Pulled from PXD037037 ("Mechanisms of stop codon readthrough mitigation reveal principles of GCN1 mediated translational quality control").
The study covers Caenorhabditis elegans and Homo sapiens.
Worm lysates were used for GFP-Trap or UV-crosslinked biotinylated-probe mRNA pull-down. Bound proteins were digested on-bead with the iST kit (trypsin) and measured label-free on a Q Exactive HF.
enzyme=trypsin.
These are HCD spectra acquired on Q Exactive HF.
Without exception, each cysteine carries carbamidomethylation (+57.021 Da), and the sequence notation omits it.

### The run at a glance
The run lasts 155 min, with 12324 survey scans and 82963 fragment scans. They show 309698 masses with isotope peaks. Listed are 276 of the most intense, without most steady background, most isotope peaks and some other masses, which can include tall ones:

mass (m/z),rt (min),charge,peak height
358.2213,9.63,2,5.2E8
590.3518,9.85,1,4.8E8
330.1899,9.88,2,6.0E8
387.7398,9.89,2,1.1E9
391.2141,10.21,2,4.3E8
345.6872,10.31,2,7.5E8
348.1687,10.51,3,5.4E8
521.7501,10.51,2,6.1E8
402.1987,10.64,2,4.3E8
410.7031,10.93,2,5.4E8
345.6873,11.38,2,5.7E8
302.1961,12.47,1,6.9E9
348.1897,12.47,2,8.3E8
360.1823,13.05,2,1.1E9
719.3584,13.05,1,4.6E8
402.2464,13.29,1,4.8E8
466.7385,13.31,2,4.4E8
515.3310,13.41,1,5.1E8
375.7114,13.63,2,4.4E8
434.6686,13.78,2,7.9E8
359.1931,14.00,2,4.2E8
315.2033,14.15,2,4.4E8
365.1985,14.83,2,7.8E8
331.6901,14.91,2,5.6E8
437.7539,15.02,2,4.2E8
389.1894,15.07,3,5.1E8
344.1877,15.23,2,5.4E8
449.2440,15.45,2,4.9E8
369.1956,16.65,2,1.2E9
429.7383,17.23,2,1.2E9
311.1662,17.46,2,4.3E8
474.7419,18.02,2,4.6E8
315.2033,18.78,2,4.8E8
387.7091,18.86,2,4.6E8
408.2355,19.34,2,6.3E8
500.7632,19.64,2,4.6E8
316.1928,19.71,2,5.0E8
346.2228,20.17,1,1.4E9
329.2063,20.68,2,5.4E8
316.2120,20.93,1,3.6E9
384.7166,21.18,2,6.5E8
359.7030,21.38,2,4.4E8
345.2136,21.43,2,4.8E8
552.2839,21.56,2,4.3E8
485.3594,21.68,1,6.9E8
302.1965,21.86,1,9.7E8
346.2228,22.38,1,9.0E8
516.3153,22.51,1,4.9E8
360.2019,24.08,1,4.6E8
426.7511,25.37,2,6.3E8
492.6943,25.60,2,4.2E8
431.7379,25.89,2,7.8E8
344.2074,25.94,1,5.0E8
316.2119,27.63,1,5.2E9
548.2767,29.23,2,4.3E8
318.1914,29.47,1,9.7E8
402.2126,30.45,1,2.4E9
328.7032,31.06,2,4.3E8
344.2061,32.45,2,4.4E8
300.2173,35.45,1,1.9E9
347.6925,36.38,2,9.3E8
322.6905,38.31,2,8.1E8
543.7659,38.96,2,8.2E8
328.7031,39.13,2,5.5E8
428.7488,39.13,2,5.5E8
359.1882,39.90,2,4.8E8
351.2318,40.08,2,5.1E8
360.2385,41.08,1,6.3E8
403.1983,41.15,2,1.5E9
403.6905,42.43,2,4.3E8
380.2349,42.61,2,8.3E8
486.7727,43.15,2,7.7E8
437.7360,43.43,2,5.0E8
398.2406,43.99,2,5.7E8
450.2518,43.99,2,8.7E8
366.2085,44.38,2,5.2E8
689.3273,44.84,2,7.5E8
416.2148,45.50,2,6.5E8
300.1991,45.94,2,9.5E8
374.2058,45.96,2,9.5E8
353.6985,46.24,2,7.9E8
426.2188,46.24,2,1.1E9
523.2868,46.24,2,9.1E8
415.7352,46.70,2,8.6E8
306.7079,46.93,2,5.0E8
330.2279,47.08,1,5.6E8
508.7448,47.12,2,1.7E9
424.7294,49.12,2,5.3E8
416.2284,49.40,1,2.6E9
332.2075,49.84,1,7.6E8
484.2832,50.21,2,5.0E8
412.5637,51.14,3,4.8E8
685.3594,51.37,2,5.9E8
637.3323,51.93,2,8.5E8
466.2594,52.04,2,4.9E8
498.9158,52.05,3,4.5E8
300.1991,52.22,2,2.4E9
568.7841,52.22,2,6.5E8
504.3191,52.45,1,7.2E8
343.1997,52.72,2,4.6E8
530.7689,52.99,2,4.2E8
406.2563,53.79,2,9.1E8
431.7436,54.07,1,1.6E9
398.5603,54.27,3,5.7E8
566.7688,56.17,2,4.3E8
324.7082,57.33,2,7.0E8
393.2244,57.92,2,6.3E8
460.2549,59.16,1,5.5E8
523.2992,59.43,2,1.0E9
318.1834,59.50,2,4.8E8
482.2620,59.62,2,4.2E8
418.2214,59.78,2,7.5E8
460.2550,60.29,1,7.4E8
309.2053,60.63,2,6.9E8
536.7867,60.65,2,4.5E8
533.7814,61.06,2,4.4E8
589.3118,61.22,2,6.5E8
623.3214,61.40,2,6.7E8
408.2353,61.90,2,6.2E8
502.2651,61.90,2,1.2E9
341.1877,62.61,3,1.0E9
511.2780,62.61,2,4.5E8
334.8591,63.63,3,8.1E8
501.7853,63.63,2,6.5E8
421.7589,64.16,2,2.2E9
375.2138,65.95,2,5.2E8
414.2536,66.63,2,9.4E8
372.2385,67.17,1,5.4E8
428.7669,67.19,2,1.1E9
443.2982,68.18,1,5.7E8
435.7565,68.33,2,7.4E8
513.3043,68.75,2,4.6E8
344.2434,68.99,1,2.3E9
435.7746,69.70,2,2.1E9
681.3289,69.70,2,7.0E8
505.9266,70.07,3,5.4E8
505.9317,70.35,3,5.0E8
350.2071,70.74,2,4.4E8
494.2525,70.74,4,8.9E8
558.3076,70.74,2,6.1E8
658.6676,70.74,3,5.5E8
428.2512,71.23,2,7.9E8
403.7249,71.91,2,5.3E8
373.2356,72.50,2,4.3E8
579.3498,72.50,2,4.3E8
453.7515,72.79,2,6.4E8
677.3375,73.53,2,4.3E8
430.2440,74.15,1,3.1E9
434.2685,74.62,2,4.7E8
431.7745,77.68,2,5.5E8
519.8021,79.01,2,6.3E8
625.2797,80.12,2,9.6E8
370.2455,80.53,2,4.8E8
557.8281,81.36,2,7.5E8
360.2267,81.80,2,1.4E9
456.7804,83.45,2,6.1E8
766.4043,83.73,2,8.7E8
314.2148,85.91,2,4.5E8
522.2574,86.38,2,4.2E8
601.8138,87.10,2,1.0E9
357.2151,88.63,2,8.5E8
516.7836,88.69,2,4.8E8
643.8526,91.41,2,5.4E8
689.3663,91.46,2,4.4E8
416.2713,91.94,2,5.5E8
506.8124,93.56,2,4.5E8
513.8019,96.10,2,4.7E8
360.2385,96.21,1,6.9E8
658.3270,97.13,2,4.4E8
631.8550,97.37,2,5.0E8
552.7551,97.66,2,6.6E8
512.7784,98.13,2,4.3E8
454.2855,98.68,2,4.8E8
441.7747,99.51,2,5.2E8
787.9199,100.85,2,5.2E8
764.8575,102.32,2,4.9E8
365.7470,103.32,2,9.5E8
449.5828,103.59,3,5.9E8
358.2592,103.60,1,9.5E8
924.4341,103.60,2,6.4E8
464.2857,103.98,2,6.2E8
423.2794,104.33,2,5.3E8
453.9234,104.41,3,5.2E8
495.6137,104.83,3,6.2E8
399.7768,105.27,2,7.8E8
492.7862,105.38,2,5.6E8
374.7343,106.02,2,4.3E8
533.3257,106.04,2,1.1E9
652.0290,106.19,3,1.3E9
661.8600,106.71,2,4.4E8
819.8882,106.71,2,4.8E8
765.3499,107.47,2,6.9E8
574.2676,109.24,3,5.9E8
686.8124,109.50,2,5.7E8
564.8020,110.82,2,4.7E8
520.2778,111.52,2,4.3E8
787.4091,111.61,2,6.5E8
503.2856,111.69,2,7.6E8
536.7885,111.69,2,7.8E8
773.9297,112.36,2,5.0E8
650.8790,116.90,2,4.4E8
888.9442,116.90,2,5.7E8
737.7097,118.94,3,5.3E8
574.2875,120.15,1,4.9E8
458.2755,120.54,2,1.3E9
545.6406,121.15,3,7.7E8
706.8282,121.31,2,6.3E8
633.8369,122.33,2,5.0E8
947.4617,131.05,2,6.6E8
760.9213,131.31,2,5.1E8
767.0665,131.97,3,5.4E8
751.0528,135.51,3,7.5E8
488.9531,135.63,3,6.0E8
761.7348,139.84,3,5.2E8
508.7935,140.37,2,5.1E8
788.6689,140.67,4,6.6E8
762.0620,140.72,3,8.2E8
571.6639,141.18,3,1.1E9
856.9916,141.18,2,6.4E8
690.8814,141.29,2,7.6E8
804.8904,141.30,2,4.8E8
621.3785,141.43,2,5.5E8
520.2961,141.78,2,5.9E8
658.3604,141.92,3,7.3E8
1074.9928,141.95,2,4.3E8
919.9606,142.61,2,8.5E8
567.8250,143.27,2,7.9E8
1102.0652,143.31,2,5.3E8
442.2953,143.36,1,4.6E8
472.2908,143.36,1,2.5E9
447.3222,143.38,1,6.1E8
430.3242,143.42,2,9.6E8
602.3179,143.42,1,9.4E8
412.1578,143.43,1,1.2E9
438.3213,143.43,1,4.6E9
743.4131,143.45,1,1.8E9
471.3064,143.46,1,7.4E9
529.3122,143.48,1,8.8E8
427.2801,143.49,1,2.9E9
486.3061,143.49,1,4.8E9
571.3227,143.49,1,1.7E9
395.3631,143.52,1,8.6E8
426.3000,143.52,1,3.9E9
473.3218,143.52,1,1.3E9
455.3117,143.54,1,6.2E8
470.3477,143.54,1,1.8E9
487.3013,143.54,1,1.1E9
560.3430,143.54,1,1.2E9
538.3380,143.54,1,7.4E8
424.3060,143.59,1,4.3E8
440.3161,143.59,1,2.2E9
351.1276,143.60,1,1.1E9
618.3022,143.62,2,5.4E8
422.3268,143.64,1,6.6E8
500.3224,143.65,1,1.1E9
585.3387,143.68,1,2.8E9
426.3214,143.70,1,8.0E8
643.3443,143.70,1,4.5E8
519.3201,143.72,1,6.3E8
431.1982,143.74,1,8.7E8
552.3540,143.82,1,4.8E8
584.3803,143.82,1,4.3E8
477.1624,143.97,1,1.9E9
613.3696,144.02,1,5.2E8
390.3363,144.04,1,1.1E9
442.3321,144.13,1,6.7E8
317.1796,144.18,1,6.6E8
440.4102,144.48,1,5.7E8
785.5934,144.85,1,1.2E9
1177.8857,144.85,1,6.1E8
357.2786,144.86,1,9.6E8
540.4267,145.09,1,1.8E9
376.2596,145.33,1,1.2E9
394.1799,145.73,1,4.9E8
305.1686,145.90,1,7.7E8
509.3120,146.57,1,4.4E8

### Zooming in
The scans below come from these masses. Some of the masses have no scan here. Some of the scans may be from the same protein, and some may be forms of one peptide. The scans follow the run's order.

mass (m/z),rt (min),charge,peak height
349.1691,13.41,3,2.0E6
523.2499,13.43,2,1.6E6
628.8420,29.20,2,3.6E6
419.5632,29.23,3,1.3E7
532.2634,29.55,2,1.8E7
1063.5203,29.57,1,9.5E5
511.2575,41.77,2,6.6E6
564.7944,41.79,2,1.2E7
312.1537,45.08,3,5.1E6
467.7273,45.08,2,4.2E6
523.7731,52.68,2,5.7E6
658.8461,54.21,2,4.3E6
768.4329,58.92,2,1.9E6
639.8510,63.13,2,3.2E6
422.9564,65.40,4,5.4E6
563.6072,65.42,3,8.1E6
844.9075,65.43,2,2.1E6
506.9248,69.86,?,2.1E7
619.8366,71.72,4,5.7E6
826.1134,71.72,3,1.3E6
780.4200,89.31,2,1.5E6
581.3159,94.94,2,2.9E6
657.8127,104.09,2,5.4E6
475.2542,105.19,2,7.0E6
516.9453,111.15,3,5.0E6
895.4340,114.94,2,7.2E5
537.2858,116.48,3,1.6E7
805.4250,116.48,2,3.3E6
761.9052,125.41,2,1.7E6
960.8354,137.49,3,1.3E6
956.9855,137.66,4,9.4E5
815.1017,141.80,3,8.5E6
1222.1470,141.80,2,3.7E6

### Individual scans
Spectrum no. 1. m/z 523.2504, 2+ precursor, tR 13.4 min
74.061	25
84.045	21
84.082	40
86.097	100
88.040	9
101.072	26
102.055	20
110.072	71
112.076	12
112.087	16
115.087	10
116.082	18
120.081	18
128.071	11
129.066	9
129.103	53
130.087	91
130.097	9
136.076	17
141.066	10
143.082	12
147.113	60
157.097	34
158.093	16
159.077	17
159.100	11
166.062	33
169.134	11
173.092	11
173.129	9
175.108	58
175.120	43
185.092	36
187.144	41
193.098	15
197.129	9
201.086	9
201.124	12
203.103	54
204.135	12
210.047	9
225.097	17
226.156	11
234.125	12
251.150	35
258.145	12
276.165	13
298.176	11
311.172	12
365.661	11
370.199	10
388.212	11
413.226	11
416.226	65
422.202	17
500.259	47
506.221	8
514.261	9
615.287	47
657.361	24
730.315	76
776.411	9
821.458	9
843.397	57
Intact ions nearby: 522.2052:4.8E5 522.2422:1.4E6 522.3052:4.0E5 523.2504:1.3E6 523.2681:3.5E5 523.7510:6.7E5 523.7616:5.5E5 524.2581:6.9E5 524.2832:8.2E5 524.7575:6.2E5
Fragment assignments: 175.120 [y1]; 276.165 [y2]; 413.226 [y3]; 500.259 [y4]; 615.287 [y5]; 730.315 [y6]; 365.661 [y6^2+]; 843.397 [y7]; 422.202 [y7^2+]; 203.103 [b2]; 158.093 [y1-17]; 185.092 [b2-18]; 298.176 [b3-18]; 74.061 [a1]; 175.108 [a2]; 225.097 [int. SH]; 86.097 [Imm-L/I]; 88.040 [Imm-D]; 110.072 [Imm-H]; 112.087 [Imm-R-17]
Assignment: TTLDDSHTR
How sure: very high

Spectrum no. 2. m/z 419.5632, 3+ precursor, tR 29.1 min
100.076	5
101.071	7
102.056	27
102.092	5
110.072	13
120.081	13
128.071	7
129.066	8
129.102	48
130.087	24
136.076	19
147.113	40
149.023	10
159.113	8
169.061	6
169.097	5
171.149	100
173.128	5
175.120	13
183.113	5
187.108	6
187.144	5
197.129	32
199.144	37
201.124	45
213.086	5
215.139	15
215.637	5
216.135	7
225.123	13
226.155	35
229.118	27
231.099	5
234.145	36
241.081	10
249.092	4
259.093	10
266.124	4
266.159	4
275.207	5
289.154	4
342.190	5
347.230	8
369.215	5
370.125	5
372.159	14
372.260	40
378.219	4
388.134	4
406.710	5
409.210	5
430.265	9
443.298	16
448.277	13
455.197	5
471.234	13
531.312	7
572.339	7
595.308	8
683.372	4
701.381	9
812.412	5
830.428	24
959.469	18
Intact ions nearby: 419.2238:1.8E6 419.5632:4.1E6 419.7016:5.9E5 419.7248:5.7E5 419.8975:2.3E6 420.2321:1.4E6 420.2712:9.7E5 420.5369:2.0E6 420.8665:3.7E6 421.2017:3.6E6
Fragment assignments: 147.113 [y1]; 275.207 [y2]; 372.260 [y3]; 443.298 [y4]; 572.339 [y5]; 701.381 [y6]; 830.428 [y7]; 959.469 [y8]; 199.144 [b2]; 129.102 [y1-18]; 130.087 [y1-17]; 683.372 [y6-18]; 342.190 [y6-18^2+]; 812.412 [y7-18]; 406.710 [y7-18^2+]; 471.234 [y8-18^2+]; 171.149 [a2]; 370.125 [int. EEE-18]; 388.134 [int. EEE]; 102.056 [Imm-E]
Assignment: VVVEEEEAPKK
How sure: very high

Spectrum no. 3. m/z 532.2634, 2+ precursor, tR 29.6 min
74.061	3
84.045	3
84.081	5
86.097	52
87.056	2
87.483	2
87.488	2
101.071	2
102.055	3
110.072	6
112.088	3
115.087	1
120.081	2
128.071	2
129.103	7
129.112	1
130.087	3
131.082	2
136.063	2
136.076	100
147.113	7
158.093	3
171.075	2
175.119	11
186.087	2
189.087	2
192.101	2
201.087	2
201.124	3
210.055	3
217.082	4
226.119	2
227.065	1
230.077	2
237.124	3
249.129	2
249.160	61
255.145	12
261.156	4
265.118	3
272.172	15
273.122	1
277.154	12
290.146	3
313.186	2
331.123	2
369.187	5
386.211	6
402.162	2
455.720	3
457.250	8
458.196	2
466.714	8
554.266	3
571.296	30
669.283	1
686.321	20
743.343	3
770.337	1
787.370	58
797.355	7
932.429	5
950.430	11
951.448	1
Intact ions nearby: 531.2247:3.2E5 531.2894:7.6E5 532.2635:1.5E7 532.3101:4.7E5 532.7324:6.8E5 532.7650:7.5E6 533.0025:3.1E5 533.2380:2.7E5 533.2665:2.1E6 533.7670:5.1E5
Fragment assignments: 175.119 [y1]; 272.172 [y2]; 386.211 [y3]; 457.250 [y4]; 571.296 [y5]; 686.321 [y6]; 787.370 [y7]; 950.430 [y8]; 277.154 [b2]; 158.093 [y1-17]; 255.145 [y2-17]; 369.187 [y3-17]; 554.266 [y5-17]; 770.337 [y7-17]; 932.429 [y8-18]; 466.714 [y8-18^2+]; 249.160 [a2]; 186.087 [int. NA]; 189.087 [int. TD-28]; 217.082 [int. TD]; 230.077 [int. DN]; 237.124 [int. YT-28]; 265.118 [int. YT]; 331.123 [int. TDN]; 402.162 [int. TDNA]; 74.061 [Imm-T]; 86.097 [Imm-L/I]; 87.056 [Imm-N]; 112.088 [Imm-R-17]; 129.112 [Imm-R]; 136.076 [Imm-Y]
Assignment: LYTDNANPR
How sure: very high

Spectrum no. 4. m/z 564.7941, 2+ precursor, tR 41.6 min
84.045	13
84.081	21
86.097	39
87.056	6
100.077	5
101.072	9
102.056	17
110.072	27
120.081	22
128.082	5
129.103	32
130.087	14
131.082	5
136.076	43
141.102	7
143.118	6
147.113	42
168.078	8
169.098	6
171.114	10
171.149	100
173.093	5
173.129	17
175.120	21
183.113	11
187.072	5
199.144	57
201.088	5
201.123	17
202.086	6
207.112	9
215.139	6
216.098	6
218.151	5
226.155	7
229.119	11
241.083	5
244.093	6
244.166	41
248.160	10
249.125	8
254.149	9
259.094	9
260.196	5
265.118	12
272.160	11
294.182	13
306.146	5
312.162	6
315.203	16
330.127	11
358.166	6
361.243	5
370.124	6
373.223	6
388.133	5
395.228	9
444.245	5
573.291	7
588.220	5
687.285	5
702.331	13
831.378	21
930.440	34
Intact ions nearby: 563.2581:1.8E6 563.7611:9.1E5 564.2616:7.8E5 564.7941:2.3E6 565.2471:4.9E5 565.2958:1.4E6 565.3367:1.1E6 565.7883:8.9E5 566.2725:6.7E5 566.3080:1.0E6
Relative to scan 2, the neutral mass is about 128.09 Da lighter. Recurring here: that scan's b2 and y1. Shifted by that mass: scan 2's y3 to 244.166 (y2 here), y4 to 315.203 (y3 here), y5 to 444.245 (y4 here), y6 to 573.291 (y5 here), y7 to 702.331 (y6 here).
Fragment assignments: 147.113 [y1]; 244.166 [y2]; 315.203 [y3]; 444.245 [y4]; 573.291 [y5]; 702.331 [y6]; 831.378 [y7]; 930.440 [y8]; 199.144 [b2]; 129.103 [y1-18]; 130.087 [y1-17]; 226.155 [y2-18]; 171.149 [a2]; 330.127 [int. EEA]; 370.124 [int. EEE-18]; 388.133 [int. EEE]; 84.045 [Imm-E-18]; 84.081 [Imm-K-17]; 102.056 [Imm-E]
Assignment: VVVEEEEAPK
How sure: very high

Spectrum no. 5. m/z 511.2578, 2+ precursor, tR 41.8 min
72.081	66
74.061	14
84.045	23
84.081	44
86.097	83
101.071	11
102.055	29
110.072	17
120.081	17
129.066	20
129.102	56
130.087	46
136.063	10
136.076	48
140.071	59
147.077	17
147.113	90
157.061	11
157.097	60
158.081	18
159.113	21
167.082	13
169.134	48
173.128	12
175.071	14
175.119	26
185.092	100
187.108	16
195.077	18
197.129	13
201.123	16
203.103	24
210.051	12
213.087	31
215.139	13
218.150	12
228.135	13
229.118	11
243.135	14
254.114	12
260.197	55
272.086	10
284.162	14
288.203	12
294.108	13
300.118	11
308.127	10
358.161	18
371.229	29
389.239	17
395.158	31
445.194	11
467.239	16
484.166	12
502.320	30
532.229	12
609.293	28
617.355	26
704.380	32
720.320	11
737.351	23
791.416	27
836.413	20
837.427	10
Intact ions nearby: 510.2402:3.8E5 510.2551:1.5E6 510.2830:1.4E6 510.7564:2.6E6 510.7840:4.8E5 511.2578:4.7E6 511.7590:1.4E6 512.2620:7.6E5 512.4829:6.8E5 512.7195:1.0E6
Fragment assignments: 147.113 [y1]; 260.197 [y2]; 389.239 [y3]; 502.320 [y4]; 617.355 [y5]; 704.380 [y6]; 791.416 [y7]; 129.102 [y1-18]; 130.087 [y1-17]; 371.229 [y3-18]; 213.087 [b2-18]; 300.118 [b3-18]; 102.055 [a1]; 203.103 [a2]; 358.161 [int. DIE]; 445.194 [int. SDIE]; 74.061 [Imm-T]; 84.045 [Imm-E-18]; 84.081 [Imm-K-17]; 86.097 [Imm-L/I]
Assignment: ETSSDIEIK
How sure: very high

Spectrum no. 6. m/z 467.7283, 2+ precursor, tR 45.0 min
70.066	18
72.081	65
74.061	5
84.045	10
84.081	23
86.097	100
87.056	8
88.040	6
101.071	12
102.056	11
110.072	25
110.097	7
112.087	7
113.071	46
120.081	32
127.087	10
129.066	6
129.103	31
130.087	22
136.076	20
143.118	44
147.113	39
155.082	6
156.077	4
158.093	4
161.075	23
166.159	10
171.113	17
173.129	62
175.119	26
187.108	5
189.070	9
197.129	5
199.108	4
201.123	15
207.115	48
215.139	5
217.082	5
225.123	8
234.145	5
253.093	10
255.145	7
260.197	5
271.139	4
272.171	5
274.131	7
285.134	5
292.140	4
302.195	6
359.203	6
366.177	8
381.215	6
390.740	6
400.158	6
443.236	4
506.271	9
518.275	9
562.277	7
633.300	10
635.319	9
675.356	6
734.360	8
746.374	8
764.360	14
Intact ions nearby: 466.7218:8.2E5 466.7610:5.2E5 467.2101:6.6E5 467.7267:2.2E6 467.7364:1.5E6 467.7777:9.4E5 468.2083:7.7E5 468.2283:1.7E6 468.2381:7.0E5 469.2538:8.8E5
Fragment assignments: 147.113 [y1]; 234.145 [y2]; 381.215 [y3]; 518.275 [y4]; 633.300 [y5]; 189.070 [b2]; 129.103 [y1-18]; 130.087 [y1-17]; 161.075 [a2]; 366.177 [int. IDH]; 84.081 [Imm-K-17]; 86.097 [Imm-L/I]; 88.040 [Imm-D]; 110.072 [Imm-H]; 120.081 [Imm-F]
Assignment: GMIDHFSK
How sure: very high

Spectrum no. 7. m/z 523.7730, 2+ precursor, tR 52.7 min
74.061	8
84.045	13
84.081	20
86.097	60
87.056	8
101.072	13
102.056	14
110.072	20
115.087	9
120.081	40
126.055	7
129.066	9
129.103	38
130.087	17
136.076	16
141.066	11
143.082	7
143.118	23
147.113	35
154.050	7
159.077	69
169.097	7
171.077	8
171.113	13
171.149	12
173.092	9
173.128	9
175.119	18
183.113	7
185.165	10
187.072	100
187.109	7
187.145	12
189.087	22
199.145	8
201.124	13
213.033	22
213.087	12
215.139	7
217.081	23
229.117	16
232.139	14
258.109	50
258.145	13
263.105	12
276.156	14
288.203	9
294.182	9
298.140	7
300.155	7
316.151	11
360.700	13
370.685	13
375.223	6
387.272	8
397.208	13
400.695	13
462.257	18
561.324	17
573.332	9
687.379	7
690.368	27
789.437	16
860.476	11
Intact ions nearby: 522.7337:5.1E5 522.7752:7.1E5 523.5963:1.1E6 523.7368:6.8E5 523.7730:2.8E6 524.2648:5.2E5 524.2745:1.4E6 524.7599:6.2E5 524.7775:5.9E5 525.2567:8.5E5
Fragment assignments: 147.113 [y1]; 276.156 [y2]; 375.223 [y3]; 462.257 [y4]; 561.324 [y5]; 690.368 [y6]; 789.437 [y7]; 860.476 [y8]; 187.072 [b2]; 258.109 [b3]; 129.103 [y1-18]; 130.087 [y1-17]; 258.145 [y2-18]; 159.077 [a2]; 298.140 [int. EVS-18]; 300.155 [int. AVE]; 316.151 [int. EVS]; 84.045 [Imm-E-18]; 84.081 [Imm-K-17]; 102.056 [Imm-E]
Assignment: DAAVEVSVEK
How sure: very high

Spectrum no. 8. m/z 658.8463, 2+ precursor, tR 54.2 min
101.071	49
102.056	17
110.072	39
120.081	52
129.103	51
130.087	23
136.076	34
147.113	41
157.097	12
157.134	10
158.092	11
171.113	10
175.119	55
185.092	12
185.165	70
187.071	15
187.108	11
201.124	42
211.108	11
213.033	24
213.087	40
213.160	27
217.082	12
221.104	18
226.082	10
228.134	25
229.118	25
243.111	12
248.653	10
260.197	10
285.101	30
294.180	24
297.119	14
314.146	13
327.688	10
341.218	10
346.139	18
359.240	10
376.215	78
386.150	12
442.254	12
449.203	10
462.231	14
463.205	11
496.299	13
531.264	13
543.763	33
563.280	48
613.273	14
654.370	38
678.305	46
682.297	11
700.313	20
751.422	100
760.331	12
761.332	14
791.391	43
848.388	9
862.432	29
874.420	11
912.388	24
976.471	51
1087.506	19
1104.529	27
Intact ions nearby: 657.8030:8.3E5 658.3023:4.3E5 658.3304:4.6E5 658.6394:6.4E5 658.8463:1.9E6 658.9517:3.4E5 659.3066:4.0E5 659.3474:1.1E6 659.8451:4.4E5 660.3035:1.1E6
Fragment assignments: 175.119 [y1]; 462.231 [y4]; 563.280 [y5]; 678.305 [y6]; 791.391 [y7]; 862.432 [y8]; 976.471 [y9]; 1104.529 [y10]; 213.160 [b2]; 341.218 [b3]; 158.092 [y1-17]; 1087.506 [y10-17]; 543.763 [y10-18^2+]; 185.165 [a2]; 314.146 [int. QNA]; 101.071 [Imm-Q]; 102.056 [Imm-E]
Assignment: IVQNALDTASER
How sure: very high

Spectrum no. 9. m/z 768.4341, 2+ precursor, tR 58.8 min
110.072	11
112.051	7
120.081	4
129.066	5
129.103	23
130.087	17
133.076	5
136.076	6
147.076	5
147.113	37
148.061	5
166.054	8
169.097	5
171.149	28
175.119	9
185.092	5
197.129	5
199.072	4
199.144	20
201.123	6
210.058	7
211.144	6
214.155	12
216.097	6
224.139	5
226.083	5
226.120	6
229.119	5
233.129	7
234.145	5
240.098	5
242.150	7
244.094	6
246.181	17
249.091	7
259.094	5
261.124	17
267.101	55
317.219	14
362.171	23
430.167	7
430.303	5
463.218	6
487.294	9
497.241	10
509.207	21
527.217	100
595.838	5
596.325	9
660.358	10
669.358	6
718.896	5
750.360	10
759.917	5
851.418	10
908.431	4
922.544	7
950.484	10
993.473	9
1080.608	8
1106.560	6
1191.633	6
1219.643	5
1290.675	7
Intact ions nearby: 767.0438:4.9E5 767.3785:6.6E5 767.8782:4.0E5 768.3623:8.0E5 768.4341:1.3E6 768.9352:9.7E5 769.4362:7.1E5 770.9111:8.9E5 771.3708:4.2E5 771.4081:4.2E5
Fragment assignments: 147.113 [y1]; 246.181 [y2]; 317.219 [y3]; 430.303 [y4]; 922.544 [y8]; 1080.608 [y10]; 669.358 [y12^2+]; 718.896 [y13^2+]; 199.144 [b2]; 993.473 [b9]; 497.241 [b9^2+]; 1106.560 [b10]; 1219.643 [b11]; 1290.675 [b12]; 129.103 [y1-18]; 130.087 [y1-17]; 595.838 [y11-18^2+]; 596.325 [y11-17^2+]; 660.358 [y12-18^2+]; 171.149 [a2]; 759.917 [precursor-17^2+]; 110.072 [Imm-H]
Assignment: VVEQGTHNQLLAVK
How sure: very high

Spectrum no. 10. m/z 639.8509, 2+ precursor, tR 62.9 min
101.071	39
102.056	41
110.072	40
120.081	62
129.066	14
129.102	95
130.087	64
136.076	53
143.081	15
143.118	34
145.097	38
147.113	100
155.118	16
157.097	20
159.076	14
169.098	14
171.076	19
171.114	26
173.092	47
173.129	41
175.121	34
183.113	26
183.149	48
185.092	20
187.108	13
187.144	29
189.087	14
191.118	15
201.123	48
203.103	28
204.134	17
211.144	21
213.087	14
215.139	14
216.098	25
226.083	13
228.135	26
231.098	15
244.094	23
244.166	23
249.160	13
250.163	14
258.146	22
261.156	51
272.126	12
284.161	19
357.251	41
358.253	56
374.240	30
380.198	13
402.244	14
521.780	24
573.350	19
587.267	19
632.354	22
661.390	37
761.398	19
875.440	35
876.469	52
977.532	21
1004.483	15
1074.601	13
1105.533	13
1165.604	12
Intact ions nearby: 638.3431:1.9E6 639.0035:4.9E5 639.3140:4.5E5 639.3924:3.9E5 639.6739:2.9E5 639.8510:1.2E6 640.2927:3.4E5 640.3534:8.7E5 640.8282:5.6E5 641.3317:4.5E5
Fragment assignments: 147.113 [y1]; 204.134 [y2]; 261.156 [y3]; 374.240 [y4]; 661.390 [y7]; 977.532 [y10]; 1165.604 [y12]; 201.123 [b2]; 129.102 [y1-18]; 130.087 [y1-17]; 187.108 [y2-17]; 183.113 [b2-18]; 284.161 [b3-18]; 173.129 [a2]; 228.135 [int. LGG]; 101.071 [Imm-Q]
Assignment: LSTTSQSSILGGK
How sure: very high

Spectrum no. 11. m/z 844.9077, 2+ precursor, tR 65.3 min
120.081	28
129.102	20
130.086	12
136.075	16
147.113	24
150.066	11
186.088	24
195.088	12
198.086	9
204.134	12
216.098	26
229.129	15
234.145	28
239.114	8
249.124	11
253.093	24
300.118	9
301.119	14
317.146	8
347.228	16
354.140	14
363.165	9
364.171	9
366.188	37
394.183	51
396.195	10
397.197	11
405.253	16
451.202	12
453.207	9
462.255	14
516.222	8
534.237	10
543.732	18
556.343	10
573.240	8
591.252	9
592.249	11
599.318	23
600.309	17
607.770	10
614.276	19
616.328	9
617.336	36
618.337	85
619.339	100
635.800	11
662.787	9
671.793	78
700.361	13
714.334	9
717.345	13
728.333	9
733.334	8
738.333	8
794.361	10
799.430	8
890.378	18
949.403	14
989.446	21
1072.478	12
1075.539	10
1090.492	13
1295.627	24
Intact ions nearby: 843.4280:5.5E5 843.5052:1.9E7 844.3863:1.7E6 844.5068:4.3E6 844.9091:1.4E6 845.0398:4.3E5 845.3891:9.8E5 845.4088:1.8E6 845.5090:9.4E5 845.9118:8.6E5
Fragment assignments: 147.113 [y1]; 234.145 [y2]; 347.228 [y3]; 462.255 [y4]; 599.318 [y5]; 700.361 [y6]; 799.430 [y7]; 1075.539 [y9]; 1295.627 [y11]; 186.088 [b3]; 394.183 [b5]; 451.202 [b6]; 890.378 [b9]; 989.446 [b10]; 1090.492 [b11]; 671.793 [b13^2+]; 728.333 [b14^2+]; 129.102 [y1-18]; 130.086 [y1-17]; 239.114 [b4-18]; 1072.478 [b11-18]; 662.787 [b13-18^2+]; 366.188 [a5]; 195.088 [int. HG]; 253.093 [int. HD]; 354.140 [int. THD]; 453.207 [int. VTHD]; 120.081 [Imm-F]; 136.075 [Imm-Y]
Assignment: GAGAHGYFEVTHDISK
How sure: very high

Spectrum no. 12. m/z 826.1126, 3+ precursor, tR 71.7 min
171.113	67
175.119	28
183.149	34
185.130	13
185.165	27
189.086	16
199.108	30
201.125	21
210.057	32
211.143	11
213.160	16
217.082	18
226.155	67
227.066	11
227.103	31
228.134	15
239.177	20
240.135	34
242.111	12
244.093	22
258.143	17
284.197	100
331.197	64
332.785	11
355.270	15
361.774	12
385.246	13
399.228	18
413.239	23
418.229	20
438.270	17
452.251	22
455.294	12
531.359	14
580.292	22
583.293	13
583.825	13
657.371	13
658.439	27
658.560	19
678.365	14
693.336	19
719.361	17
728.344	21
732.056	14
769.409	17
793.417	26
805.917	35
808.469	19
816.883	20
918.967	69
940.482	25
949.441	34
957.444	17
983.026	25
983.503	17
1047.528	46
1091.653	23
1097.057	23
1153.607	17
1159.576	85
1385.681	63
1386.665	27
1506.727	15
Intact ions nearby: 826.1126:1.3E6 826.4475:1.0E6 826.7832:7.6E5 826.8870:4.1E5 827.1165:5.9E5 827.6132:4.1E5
Fragment assignments: 331.197 [y3]; 418.229 [y4]; 719.361 [y7]; 949.441 [y9]; 1159.576 [y11]; 580.292 [y11^2+]; 1385.681 [y13]; 693.336 [y13^2+]; 805.917 [y15^2+]; 918.967 [y17^2+]; 983.026 [y18^2+]; 1047.528 [y19^2+]; 1097.057 [y20^2+]; 1153.607 [y21^2+]; 769.409 [y21^3+]; 171.113 [b2]; 284.197 [b3]; 1091.653 [b10]; 183.149 [int. PI-28]; 185.130 [int. AI]; 185.165 [int. IV-28]; 199.108 [int. PE-28]; 211.143 [int. PI]; 213.160 [int. IV]; 226.155 [int. KP]; 227.103 [int. PE]; 240.135 [int. EK-18]; 258.143 [int. EK]; 413.239 [int. AIVE]; 452.251 [int. KPEP]
Assignment: VAIVEKPEPKPEPITETEASPSK
How sure: very high

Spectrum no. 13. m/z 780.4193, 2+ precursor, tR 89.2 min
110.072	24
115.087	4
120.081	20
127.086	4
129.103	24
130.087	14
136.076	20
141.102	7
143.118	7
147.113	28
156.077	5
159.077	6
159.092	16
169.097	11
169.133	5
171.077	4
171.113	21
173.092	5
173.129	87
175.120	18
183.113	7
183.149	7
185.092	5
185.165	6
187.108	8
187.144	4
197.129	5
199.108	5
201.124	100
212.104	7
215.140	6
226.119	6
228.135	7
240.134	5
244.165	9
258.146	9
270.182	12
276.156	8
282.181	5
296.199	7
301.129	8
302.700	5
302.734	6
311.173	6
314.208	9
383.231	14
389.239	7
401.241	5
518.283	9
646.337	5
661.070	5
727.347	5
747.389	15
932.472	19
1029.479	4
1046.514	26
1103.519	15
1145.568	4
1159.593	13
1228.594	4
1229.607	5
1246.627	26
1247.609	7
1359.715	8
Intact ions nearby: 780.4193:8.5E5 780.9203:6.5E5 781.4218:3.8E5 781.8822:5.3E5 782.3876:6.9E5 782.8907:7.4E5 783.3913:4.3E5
Fragment assignments: 147.113 [y1]; 276.156 [y2]; 389.239 [y3]; 518.283 [y4]; 646.337 [y5]; 747.389 [y6]; 932.472 [y8]; 1046.514 [y9]; 1159.593 [y10]; 1246.627 [y11]; 1359.715 [y12]; 201.124 [b2]; 314.208 [b3]; 401.241 [b4]; 129.103 [y1-18]; 130.087 [y1-17]; 258.146 [y2-18]; 1029.479 [y9-17]; 1229.607 [y11-17]; 183.113 [b2-18]; 296.199 [b3-18]; 383.231 [b4-18]; 173.129 [a2]; 228.135 [int. LN]
Assignment: TVISLNGQTQELEK
How sure: very high

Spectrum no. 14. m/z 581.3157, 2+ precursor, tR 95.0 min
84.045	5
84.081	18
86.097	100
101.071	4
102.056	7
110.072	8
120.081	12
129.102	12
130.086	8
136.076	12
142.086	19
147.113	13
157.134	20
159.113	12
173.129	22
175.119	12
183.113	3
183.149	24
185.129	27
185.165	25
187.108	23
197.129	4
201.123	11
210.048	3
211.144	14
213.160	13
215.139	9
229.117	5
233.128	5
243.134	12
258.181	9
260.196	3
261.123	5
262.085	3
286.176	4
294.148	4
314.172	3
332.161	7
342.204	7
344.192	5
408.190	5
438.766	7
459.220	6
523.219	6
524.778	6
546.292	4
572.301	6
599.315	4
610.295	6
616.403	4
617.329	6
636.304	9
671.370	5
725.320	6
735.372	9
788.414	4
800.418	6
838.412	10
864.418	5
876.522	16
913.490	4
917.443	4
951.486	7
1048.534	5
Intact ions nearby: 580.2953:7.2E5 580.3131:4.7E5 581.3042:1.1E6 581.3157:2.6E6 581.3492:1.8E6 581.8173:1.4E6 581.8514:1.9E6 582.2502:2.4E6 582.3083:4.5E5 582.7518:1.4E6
Fragment assignments: 147.113 [y1]; 294.148 [y2]; 408.190 [y3]; 523.219 [y4]; 636.304 [y5]; 735.372 [y6]; 864.418 [y7]; 1048.534 [y9]; 524.778 [y9^2+]; 185.129 [b2]; 129.102 [y1-18]; 130.086 [y1-17]; 344.192 [y3-64]; 459.220 [y4-64]; 671.370 [y6-64]; 800.418 [y7-64]; 157.134 [a2]; 572.301 [precursor-18^2+]; 314.172 [int. AIE]; 342.204 [int. IEV]; 84.045 [Imm-E-18]; 84.081 [Imm-K-17]; 86.097 [Imm-L/I]; 102.056 [Imm-E]
Assignment: IAIEVLDNM[Oxidation]K
How sure: very high

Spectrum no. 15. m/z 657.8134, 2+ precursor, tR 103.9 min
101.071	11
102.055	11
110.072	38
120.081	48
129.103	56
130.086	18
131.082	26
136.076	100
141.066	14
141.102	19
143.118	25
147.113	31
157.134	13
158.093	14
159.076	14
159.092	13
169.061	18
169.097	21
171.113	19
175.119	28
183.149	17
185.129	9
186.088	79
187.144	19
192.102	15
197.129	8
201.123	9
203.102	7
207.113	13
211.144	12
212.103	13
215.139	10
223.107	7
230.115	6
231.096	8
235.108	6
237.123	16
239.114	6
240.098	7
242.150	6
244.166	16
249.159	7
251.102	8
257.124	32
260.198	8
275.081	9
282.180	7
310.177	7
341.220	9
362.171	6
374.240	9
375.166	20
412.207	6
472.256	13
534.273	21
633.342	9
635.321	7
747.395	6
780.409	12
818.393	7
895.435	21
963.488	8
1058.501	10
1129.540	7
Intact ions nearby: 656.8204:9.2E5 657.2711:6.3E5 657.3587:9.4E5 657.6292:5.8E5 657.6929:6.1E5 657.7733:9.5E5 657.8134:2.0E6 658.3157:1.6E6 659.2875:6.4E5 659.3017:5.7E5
Fragment assignments: 147.113 [y1]; 260.198 [y2]; 374.240 [y3]; 534.273 [y4]; 633.342 [y5]; 780.409 [y6]; 895.435 [y7]; 1058.501 [y8]; 1129.540 [y9]; 186.088 [b2]; 257.124 [b3]; 129.103 [y1-18]; 130.086 [y1-17]; 169.061 [b2-17]; 239.114 [b3-18]; 240.098 [b3-17]; 158.093 [a2]; 207.113 [int. AY-28]; 235.108 [int. AY]; 275.081 [int. CN]; 362.171 [int. DFV]; 120.081 [Imm-F]; 136.076 [Imm-Y]
Assignment: ANAYDFVCNIK
How sure: very high

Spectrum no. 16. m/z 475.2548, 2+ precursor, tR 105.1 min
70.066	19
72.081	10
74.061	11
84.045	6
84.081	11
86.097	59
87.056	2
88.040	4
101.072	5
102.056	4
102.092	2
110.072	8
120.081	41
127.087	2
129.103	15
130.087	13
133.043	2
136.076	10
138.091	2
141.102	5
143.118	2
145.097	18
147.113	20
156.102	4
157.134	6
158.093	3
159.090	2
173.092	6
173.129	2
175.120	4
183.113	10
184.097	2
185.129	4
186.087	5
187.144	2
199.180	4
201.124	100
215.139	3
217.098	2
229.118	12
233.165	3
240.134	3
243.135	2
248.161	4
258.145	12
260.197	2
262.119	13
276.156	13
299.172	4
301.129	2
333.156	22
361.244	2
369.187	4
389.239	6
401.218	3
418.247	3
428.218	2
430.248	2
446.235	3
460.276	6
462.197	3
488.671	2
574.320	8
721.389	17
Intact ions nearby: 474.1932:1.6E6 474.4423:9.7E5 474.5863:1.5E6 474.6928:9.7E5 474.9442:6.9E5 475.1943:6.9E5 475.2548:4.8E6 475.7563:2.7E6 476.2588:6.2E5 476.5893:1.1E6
Fragment assignments: 147.113 [y1]; 276.156 [y2]; 389.239 [y3]; 460.276 [y4]; 574.320 [y5]; 721.389 [y6]; 229.118 [b2]; 129.103 [y1-18]; 130.087 [y1-17]; 258.145 [y2-18]; 88.040 [a1]; 201.124 [a2]; 157.134 [int. AI-28]; 158.093 [int. NA-28]; 185.129 [int. AI]; 186.087 [int. NA]; 215.139 [int. IE-28]; 243.135 [int. IE]; 262.119 [int. FN]; 299.172 [int. NAI]; 333.156 [int. FNA]; 428.218 [int. NAIE]; 84.045 [Imm-E-18]; 84.081 [Imm-K-17]; 86.097 [Imm-L/I]; 87.056 [Imm-N]; 102.056 [Imm-E]; 120.081 [Imm-F]
Assignment: DLFNAIEK
How sure: very high

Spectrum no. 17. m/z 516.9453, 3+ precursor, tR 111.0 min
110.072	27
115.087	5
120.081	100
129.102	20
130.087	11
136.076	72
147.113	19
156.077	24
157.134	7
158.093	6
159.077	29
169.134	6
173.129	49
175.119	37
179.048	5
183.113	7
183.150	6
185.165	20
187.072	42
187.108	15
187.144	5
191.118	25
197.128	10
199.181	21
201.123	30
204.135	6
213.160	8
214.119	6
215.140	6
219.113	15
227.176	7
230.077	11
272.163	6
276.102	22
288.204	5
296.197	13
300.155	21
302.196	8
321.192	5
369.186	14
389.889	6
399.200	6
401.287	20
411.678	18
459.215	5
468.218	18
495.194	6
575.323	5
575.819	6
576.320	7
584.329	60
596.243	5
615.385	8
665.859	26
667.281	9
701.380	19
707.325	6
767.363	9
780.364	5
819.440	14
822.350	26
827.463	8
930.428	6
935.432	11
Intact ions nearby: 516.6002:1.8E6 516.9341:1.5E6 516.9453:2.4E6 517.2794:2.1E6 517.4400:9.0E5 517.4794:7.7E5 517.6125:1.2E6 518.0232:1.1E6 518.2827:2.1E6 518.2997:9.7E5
Fragment assignments: 175.119 [y1]; 288.204 [y2]; 401.287 [y3]; 615.385 [y5]; 827.463 [y7]; 584.329 [y10^2+]; 389.889 [y10^3+]; 665.859 [y11^2+]; 701.380 [y12^2+]; 219.113 [b2]; 158.093 [y1-17]; 575.323 [y10-18^2+]; 575.819 [y10-17^2+]; 459.215 [b8-17^2+]; 191.118 [a2]; 369.186 [int. RPD]; 120.081 [Imm-F]; 136.076 [Imm-Y]; 576.320 [y10-17^2+ 13C]
Assignment: FAYPSRPDVDILR
How sure: very high

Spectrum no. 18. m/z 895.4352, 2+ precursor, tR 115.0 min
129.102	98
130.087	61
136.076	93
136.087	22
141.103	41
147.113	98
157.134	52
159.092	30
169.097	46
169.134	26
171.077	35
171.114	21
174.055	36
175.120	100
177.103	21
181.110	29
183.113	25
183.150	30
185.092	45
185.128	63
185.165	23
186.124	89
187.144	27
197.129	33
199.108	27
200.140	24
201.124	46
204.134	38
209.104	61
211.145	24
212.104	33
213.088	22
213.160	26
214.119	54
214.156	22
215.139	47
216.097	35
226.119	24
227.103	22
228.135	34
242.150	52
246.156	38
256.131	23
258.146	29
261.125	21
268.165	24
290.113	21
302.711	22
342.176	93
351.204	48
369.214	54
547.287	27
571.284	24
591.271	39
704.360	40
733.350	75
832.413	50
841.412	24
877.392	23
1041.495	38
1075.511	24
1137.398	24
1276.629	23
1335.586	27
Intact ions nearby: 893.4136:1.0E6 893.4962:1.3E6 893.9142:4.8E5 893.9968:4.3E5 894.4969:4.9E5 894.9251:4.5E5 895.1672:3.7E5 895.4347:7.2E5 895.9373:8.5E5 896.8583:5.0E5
Fragment assignments: 147.113 [y1]; 204.134 [y2]; 547.287 [y5]; 733.350 [y7]; 832.413 [y8]; 1075.511 [y10]; 1335.586 [y12]; 214.119 [b2]; 342.176 [b3]; 129.102 [y1-18]; 130.087 [y1-17]; 186.124 [a2]; 159.092 [Imm-W]
Assignment: NVQIEMGWVGEQTNGK
How sure: very high

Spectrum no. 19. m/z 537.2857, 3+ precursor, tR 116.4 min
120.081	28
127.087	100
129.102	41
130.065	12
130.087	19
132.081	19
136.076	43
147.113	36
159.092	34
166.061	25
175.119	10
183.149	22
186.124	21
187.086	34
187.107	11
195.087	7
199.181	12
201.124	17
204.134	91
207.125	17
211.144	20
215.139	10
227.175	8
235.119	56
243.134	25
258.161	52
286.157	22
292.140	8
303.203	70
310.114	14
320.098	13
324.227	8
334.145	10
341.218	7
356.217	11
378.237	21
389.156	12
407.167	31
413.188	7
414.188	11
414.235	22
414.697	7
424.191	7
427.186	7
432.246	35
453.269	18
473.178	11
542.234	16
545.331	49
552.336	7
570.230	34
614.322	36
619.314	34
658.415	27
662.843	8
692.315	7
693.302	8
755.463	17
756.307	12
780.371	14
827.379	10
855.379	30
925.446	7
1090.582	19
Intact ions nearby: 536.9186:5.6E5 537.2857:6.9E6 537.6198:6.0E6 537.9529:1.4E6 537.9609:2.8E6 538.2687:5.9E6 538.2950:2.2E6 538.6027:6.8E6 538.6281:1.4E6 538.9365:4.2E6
Fragment assignments: 147.113 [y1]; 204.134 [y2]; 303.203 [y3]; 432.246 [y4]; 545.331 [y5]; 658.415 [y6]; 755.463 [y7]; 378.237 [y7^2+]; 1090.582 [y10]; 614.322 [y11^2+]; 662.843 [y12^2+]; 286.157 [b2]; 692.315 [b6]; 855.379 [b7]; 129.102 [y1-18]; 130.087 [y1-17]; 186.124 [y2-18]; 187.107 [y2-17]; 414.235 [y4-18]; 258.161 [a2]; 827.379 [a7]; 183.149 [int. PL-28]; 195.087 [int. HG]; 199.181 [int. LI-28]; 207.125 [int. PH-28]; 211.144 [int. PL]; 215.139 [int. IE-28]; 227.175 [int. LI]; 235.119 [int. PH]; 243.134 [int. IE]; 292.140 [int. PHG]; 310.114 [int. HGD]; 324.227 [int. PLI]; 356.217 [int. LIE]; 407.167 [int. PHGD]; 453.269 [int. PLIE]; 473.178 [int. HGDY]; 552.336 [int. PLIEV]; 570.230 [int. PHGDY]; 136.076 [Imm-Y]; 159.092 [Imm-W]
Assignment: VWPHGDYPLIEVGK
How sure: very high

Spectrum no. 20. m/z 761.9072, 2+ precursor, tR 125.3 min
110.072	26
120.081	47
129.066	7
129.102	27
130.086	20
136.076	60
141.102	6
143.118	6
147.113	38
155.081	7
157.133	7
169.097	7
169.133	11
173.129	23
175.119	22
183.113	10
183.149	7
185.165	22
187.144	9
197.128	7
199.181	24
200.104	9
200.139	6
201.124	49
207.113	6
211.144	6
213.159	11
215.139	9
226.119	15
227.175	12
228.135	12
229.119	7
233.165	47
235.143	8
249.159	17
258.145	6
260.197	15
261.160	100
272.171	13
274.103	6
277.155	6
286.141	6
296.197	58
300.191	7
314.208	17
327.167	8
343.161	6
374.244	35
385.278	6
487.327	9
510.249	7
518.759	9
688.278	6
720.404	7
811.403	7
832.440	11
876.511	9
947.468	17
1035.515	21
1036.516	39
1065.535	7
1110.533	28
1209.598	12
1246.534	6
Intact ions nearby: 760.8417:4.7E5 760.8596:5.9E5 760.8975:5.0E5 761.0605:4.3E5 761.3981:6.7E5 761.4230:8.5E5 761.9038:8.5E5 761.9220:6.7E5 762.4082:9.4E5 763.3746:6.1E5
Fragment assignments: 147.113 [y1]; 260.197 [y2]; 487.327 [y4]; 832.440 [y7]; 947.468 [y8]; 1110.533 [y9]; 1209.598 [y10]; 201.124 [b2]; 314.208 [b3]; 129.102 [y1-18]; 130.086 [y1-17]; 183.113 [b2-18]; 296.197 [b3-18]; 173.129 [a2]; 300.191 [int. SIV]; 343.161 [int. DNL]; 136.076 [Imm-Y]
Assignment: LSIVYDTEDNLIK
How sure: very high

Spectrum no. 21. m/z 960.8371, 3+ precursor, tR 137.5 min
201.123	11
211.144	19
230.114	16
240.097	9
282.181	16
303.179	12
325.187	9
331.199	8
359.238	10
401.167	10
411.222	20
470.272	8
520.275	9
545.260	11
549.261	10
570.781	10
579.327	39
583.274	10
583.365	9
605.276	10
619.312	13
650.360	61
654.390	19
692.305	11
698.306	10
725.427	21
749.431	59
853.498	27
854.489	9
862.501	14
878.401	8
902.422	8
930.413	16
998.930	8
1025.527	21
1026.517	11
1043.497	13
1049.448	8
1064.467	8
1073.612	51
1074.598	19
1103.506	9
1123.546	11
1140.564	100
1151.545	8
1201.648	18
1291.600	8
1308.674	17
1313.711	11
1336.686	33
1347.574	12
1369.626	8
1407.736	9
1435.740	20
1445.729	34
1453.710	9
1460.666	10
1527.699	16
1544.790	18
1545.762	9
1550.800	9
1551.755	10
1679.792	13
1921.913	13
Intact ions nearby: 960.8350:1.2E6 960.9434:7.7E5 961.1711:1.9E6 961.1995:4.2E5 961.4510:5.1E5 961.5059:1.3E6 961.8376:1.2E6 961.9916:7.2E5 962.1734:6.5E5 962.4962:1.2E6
Fragment assignments: 359.238 [y3]; 579.327 [y5]; 650.360 [y6]; 749.431 [y7]; 862.501 [y8]; 1073.612 [y10]; 1201.648 [y11]; 1445.729 [y13]; 1544.790 [y14]; 470.272 [b4]; 583.365 [b5]; 654.390 [b6]; 725.427 [b7]; 853.498 [b8]; 1025.527 [b10]; 1140.564 [b11]; 570.781 [b11^2+]; 619.312 [b12^2+]; 1336.686 [b13]; 1435.740 [b14]; 1550.800 [b15]; 1679.792 [b16]; 1921.913 [b18]; 1123.546 [b11-17]; 211.144 [int. PI]; 325.187 [int. NPI]; 411.222 [int. DPVV]
Assignment: LREALAAQGDDPVVDEQNPIVAGYLAR
How sure: very high

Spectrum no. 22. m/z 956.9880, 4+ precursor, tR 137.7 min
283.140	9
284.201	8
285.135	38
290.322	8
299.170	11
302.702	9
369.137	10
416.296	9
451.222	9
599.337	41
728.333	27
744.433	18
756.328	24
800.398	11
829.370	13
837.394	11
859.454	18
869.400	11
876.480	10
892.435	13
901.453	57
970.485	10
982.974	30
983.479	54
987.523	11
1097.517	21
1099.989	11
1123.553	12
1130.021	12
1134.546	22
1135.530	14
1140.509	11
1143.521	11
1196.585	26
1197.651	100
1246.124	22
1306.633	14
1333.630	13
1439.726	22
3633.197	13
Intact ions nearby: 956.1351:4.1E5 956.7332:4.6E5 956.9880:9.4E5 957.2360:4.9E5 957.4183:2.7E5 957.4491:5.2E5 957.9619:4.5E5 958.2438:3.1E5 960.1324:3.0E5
Fragment assignments: 416.296 [y3]; 744.433 [y6]; 859.454 [y7]; 987.523 [y8]; 1197.651 [y10]; 599.337 [y10^2+]; 1246.124 [y23^2+]; 285.135 [b2]; 756.328 [b7]; 869.400 [b8]; 1097.517 [b10]; 1196.585 [b11]; 1333.630 [b12]; 901.453 [b18^2+]; 982.974 [b19^2+]; 970.485 [y8-17]; 892.435 [b18-18^2+]; 1134.546 [b22-18^2+]; 728.333 [a7]; 983.479 [b19^2+ 13C]
Assignment: HFADDAVLVEVHPSVGGAYFSSVNQPLQDQAEIRK picked at isotope +1
How sure: high

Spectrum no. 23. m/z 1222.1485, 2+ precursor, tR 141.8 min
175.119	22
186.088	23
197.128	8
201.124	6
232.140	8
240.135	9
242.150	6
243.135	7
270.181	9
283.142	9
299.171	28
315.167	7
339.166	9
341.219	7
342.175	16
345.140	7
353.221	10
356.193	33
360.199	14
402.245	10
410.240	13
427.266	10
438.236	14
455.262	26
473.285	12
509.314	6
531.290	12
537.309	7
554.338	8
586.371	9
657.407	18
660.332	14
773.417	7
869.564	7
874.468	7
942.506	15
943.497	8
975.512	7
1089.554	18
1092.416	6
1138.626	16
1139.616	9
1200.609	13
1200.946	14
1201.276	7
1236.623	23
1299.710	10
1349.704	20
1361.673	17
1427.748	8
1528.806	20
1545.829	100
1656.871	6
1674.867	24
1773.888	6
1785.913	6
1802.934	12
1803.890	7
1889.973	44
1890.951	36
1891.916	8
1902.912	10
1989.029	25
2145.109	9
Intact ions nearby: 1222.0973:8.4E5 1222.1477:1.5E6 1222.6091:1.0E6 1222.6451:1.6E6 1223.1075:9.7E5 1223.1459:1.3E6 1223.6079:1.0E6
Fragment assignments: 175.119 [y1]; 402.245 [y3]; 531.290 [y4]; 660.332 [y5]; 773.417 [y6]; 874.468 [y7]; 975.512 [y8]; 1089.554 [y9]; 1236.623 [y10]; 1349.704 [y11]; 1545.829 [y13]; 1674.867 [y14]; 1802.934 [y15]; 1889.973 [y16]; 1989.029 [y17]; 2145.109 [y19]; 186.088 [b2]; 299.171 [b3]; 356.193 [b4]; 455.262 [b5]; 554.338 [b6]; 1528.806 [y13-17]; 1656.871 [y14-18]; 1785.913 [y15-17]; 339.166 [b4-17]; 438.236 [b5-17]; 537.309 [b6-17]; 427.266 [a5]; 197.128 [int. PV]; 242.150 [int. AIG]; 243.135 [int. IE]; 270.181 [int. IGV]; 315.167 [int. VSQ]; 341.219 [int. AIGV]; 345.140 [int. SQE]
Assignment: NAIGVVSQEPVLFNTTIEENIR
How sure: very high

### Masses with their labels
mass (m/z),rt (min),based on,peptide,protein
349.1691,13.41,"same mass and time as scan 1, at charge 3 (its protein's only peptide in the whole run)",TTLDDSHTR,Y18D10A.9 (rests on one peptide)
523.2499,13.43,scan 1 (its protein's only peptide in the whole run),TTLDDSHTR,Y18D10A.9 (rests on one peptide)
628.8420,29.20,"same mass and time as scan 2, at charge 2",VVVEEEEAPKK,acin-1
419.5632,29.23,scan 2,VVVEEEEAPKK,acin-1
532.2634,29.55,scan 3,LYTDNANPR,pas-7
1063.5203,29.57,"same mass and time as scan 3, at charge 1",LYTDNANPR,pas-7
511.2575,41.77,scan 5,ETSSDIEIK,pgp-8
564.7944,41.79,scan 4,VVVEEEEAPK,acin-1
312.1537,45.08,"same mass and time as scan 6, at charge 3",GMIDHFSK,ctl-2
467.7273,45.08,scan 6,GMIDHFSK,ctl-2
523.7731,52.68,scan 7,DAAVEVSVEK,acin-1
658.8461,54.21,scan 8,IVQNALDTASER,pgp-8
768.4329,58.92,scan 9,VVEQGTHNQLLAVK,pgp-8
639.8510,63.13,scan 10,LSTTSQSSILGGK,acin-1
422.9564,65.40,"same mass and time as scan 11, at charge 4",GAGAHGYFEVTHDISK,ctl-2
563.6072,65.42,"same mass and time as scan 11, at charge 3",GAGAHGYFEVTHDISK,ctl-2
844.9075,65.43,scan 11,GAGAHGYFEVTHDISK,ctl-2
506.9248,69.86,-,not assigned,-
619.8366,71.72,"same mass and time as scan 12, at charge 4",VAIVEKPEPKPEPITETEASPSK,acin-1
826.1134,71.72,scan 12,VAIVEKPEPKPEPITETEASPSK,acin-1
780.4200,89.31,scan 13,TVISLNGQTQELEK,pgp-8
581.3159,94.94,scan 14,IAIEVLDNM[Oxidation]K,pgp-8
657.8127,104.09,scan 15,ANAYDFVCNIK,pgp-8
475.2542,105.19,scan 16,DLFNAIEK,ctl-2
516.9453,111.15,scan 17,FAYPSRPDVDILR,pgp-8
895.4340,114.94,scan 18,NVQIEMGWVGEQTNGK,pas-7
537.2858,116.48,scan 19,VWPHGDYPLIEVGK,ctl-2 (or a close relative)
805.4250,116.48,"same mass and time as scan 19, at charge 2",VWPHGDYPLIEVGK,ctl-2 (or a close relative)
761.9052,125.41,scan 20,LSIVYDTEDNLIK,acin-1
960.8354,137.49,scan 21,LREALAAQGDDPVVDEQNPIVAGYLAR,acin-1
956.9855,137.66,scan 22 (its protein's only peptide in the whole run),HFADDAVLVEVHPSVGGAYFSSVNQPLQDQAEIRK picked at isotope +1,mrpl-39 (rests on one peptide)
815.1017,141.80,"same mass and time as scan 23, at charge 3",NAIGVVSQEPVLFNTTIEENIR,pgp-8
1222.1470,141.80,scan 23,NAIGVVSQEPVLFNTTIEENIR,pgp-8

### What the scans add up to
- Scans 2, 4, 7, 10, 12, 20 and 21: 7 peptides of SAP domain-containing protein (acin-1, P91156). These scans cover residues 43-69, 137-159, 164-173, 363-375, 398-410 and 505-515 of its 580 residues.
- Scans 3 and 18: 2 peptides of Proteasome subunit alpha type-3 (pas-7, Q09583). These scans cover residues 58-66 and 208-223 of its 250 residues.
- Scans 5, 8, 9, 13, 14, 15, 17 and 23: 8 peptides of p-GlycoProtein related (pgp-8, G5EG03). These scans cover residues 248-261, 387-399, 456-477, 495-505, 656-664, 864-873, 1179-1190 and 1217-1230 of its 1243 residues.
- Scans 6, 11, 16 and 19: 4 peptides of Peroxisomal catalase 1 (ctl-2, Q27487). These scans cover residues 74-89, 260-267, 298-311 and 472-479 of its 500 residues. 1 of the peptides could also come from a close relative.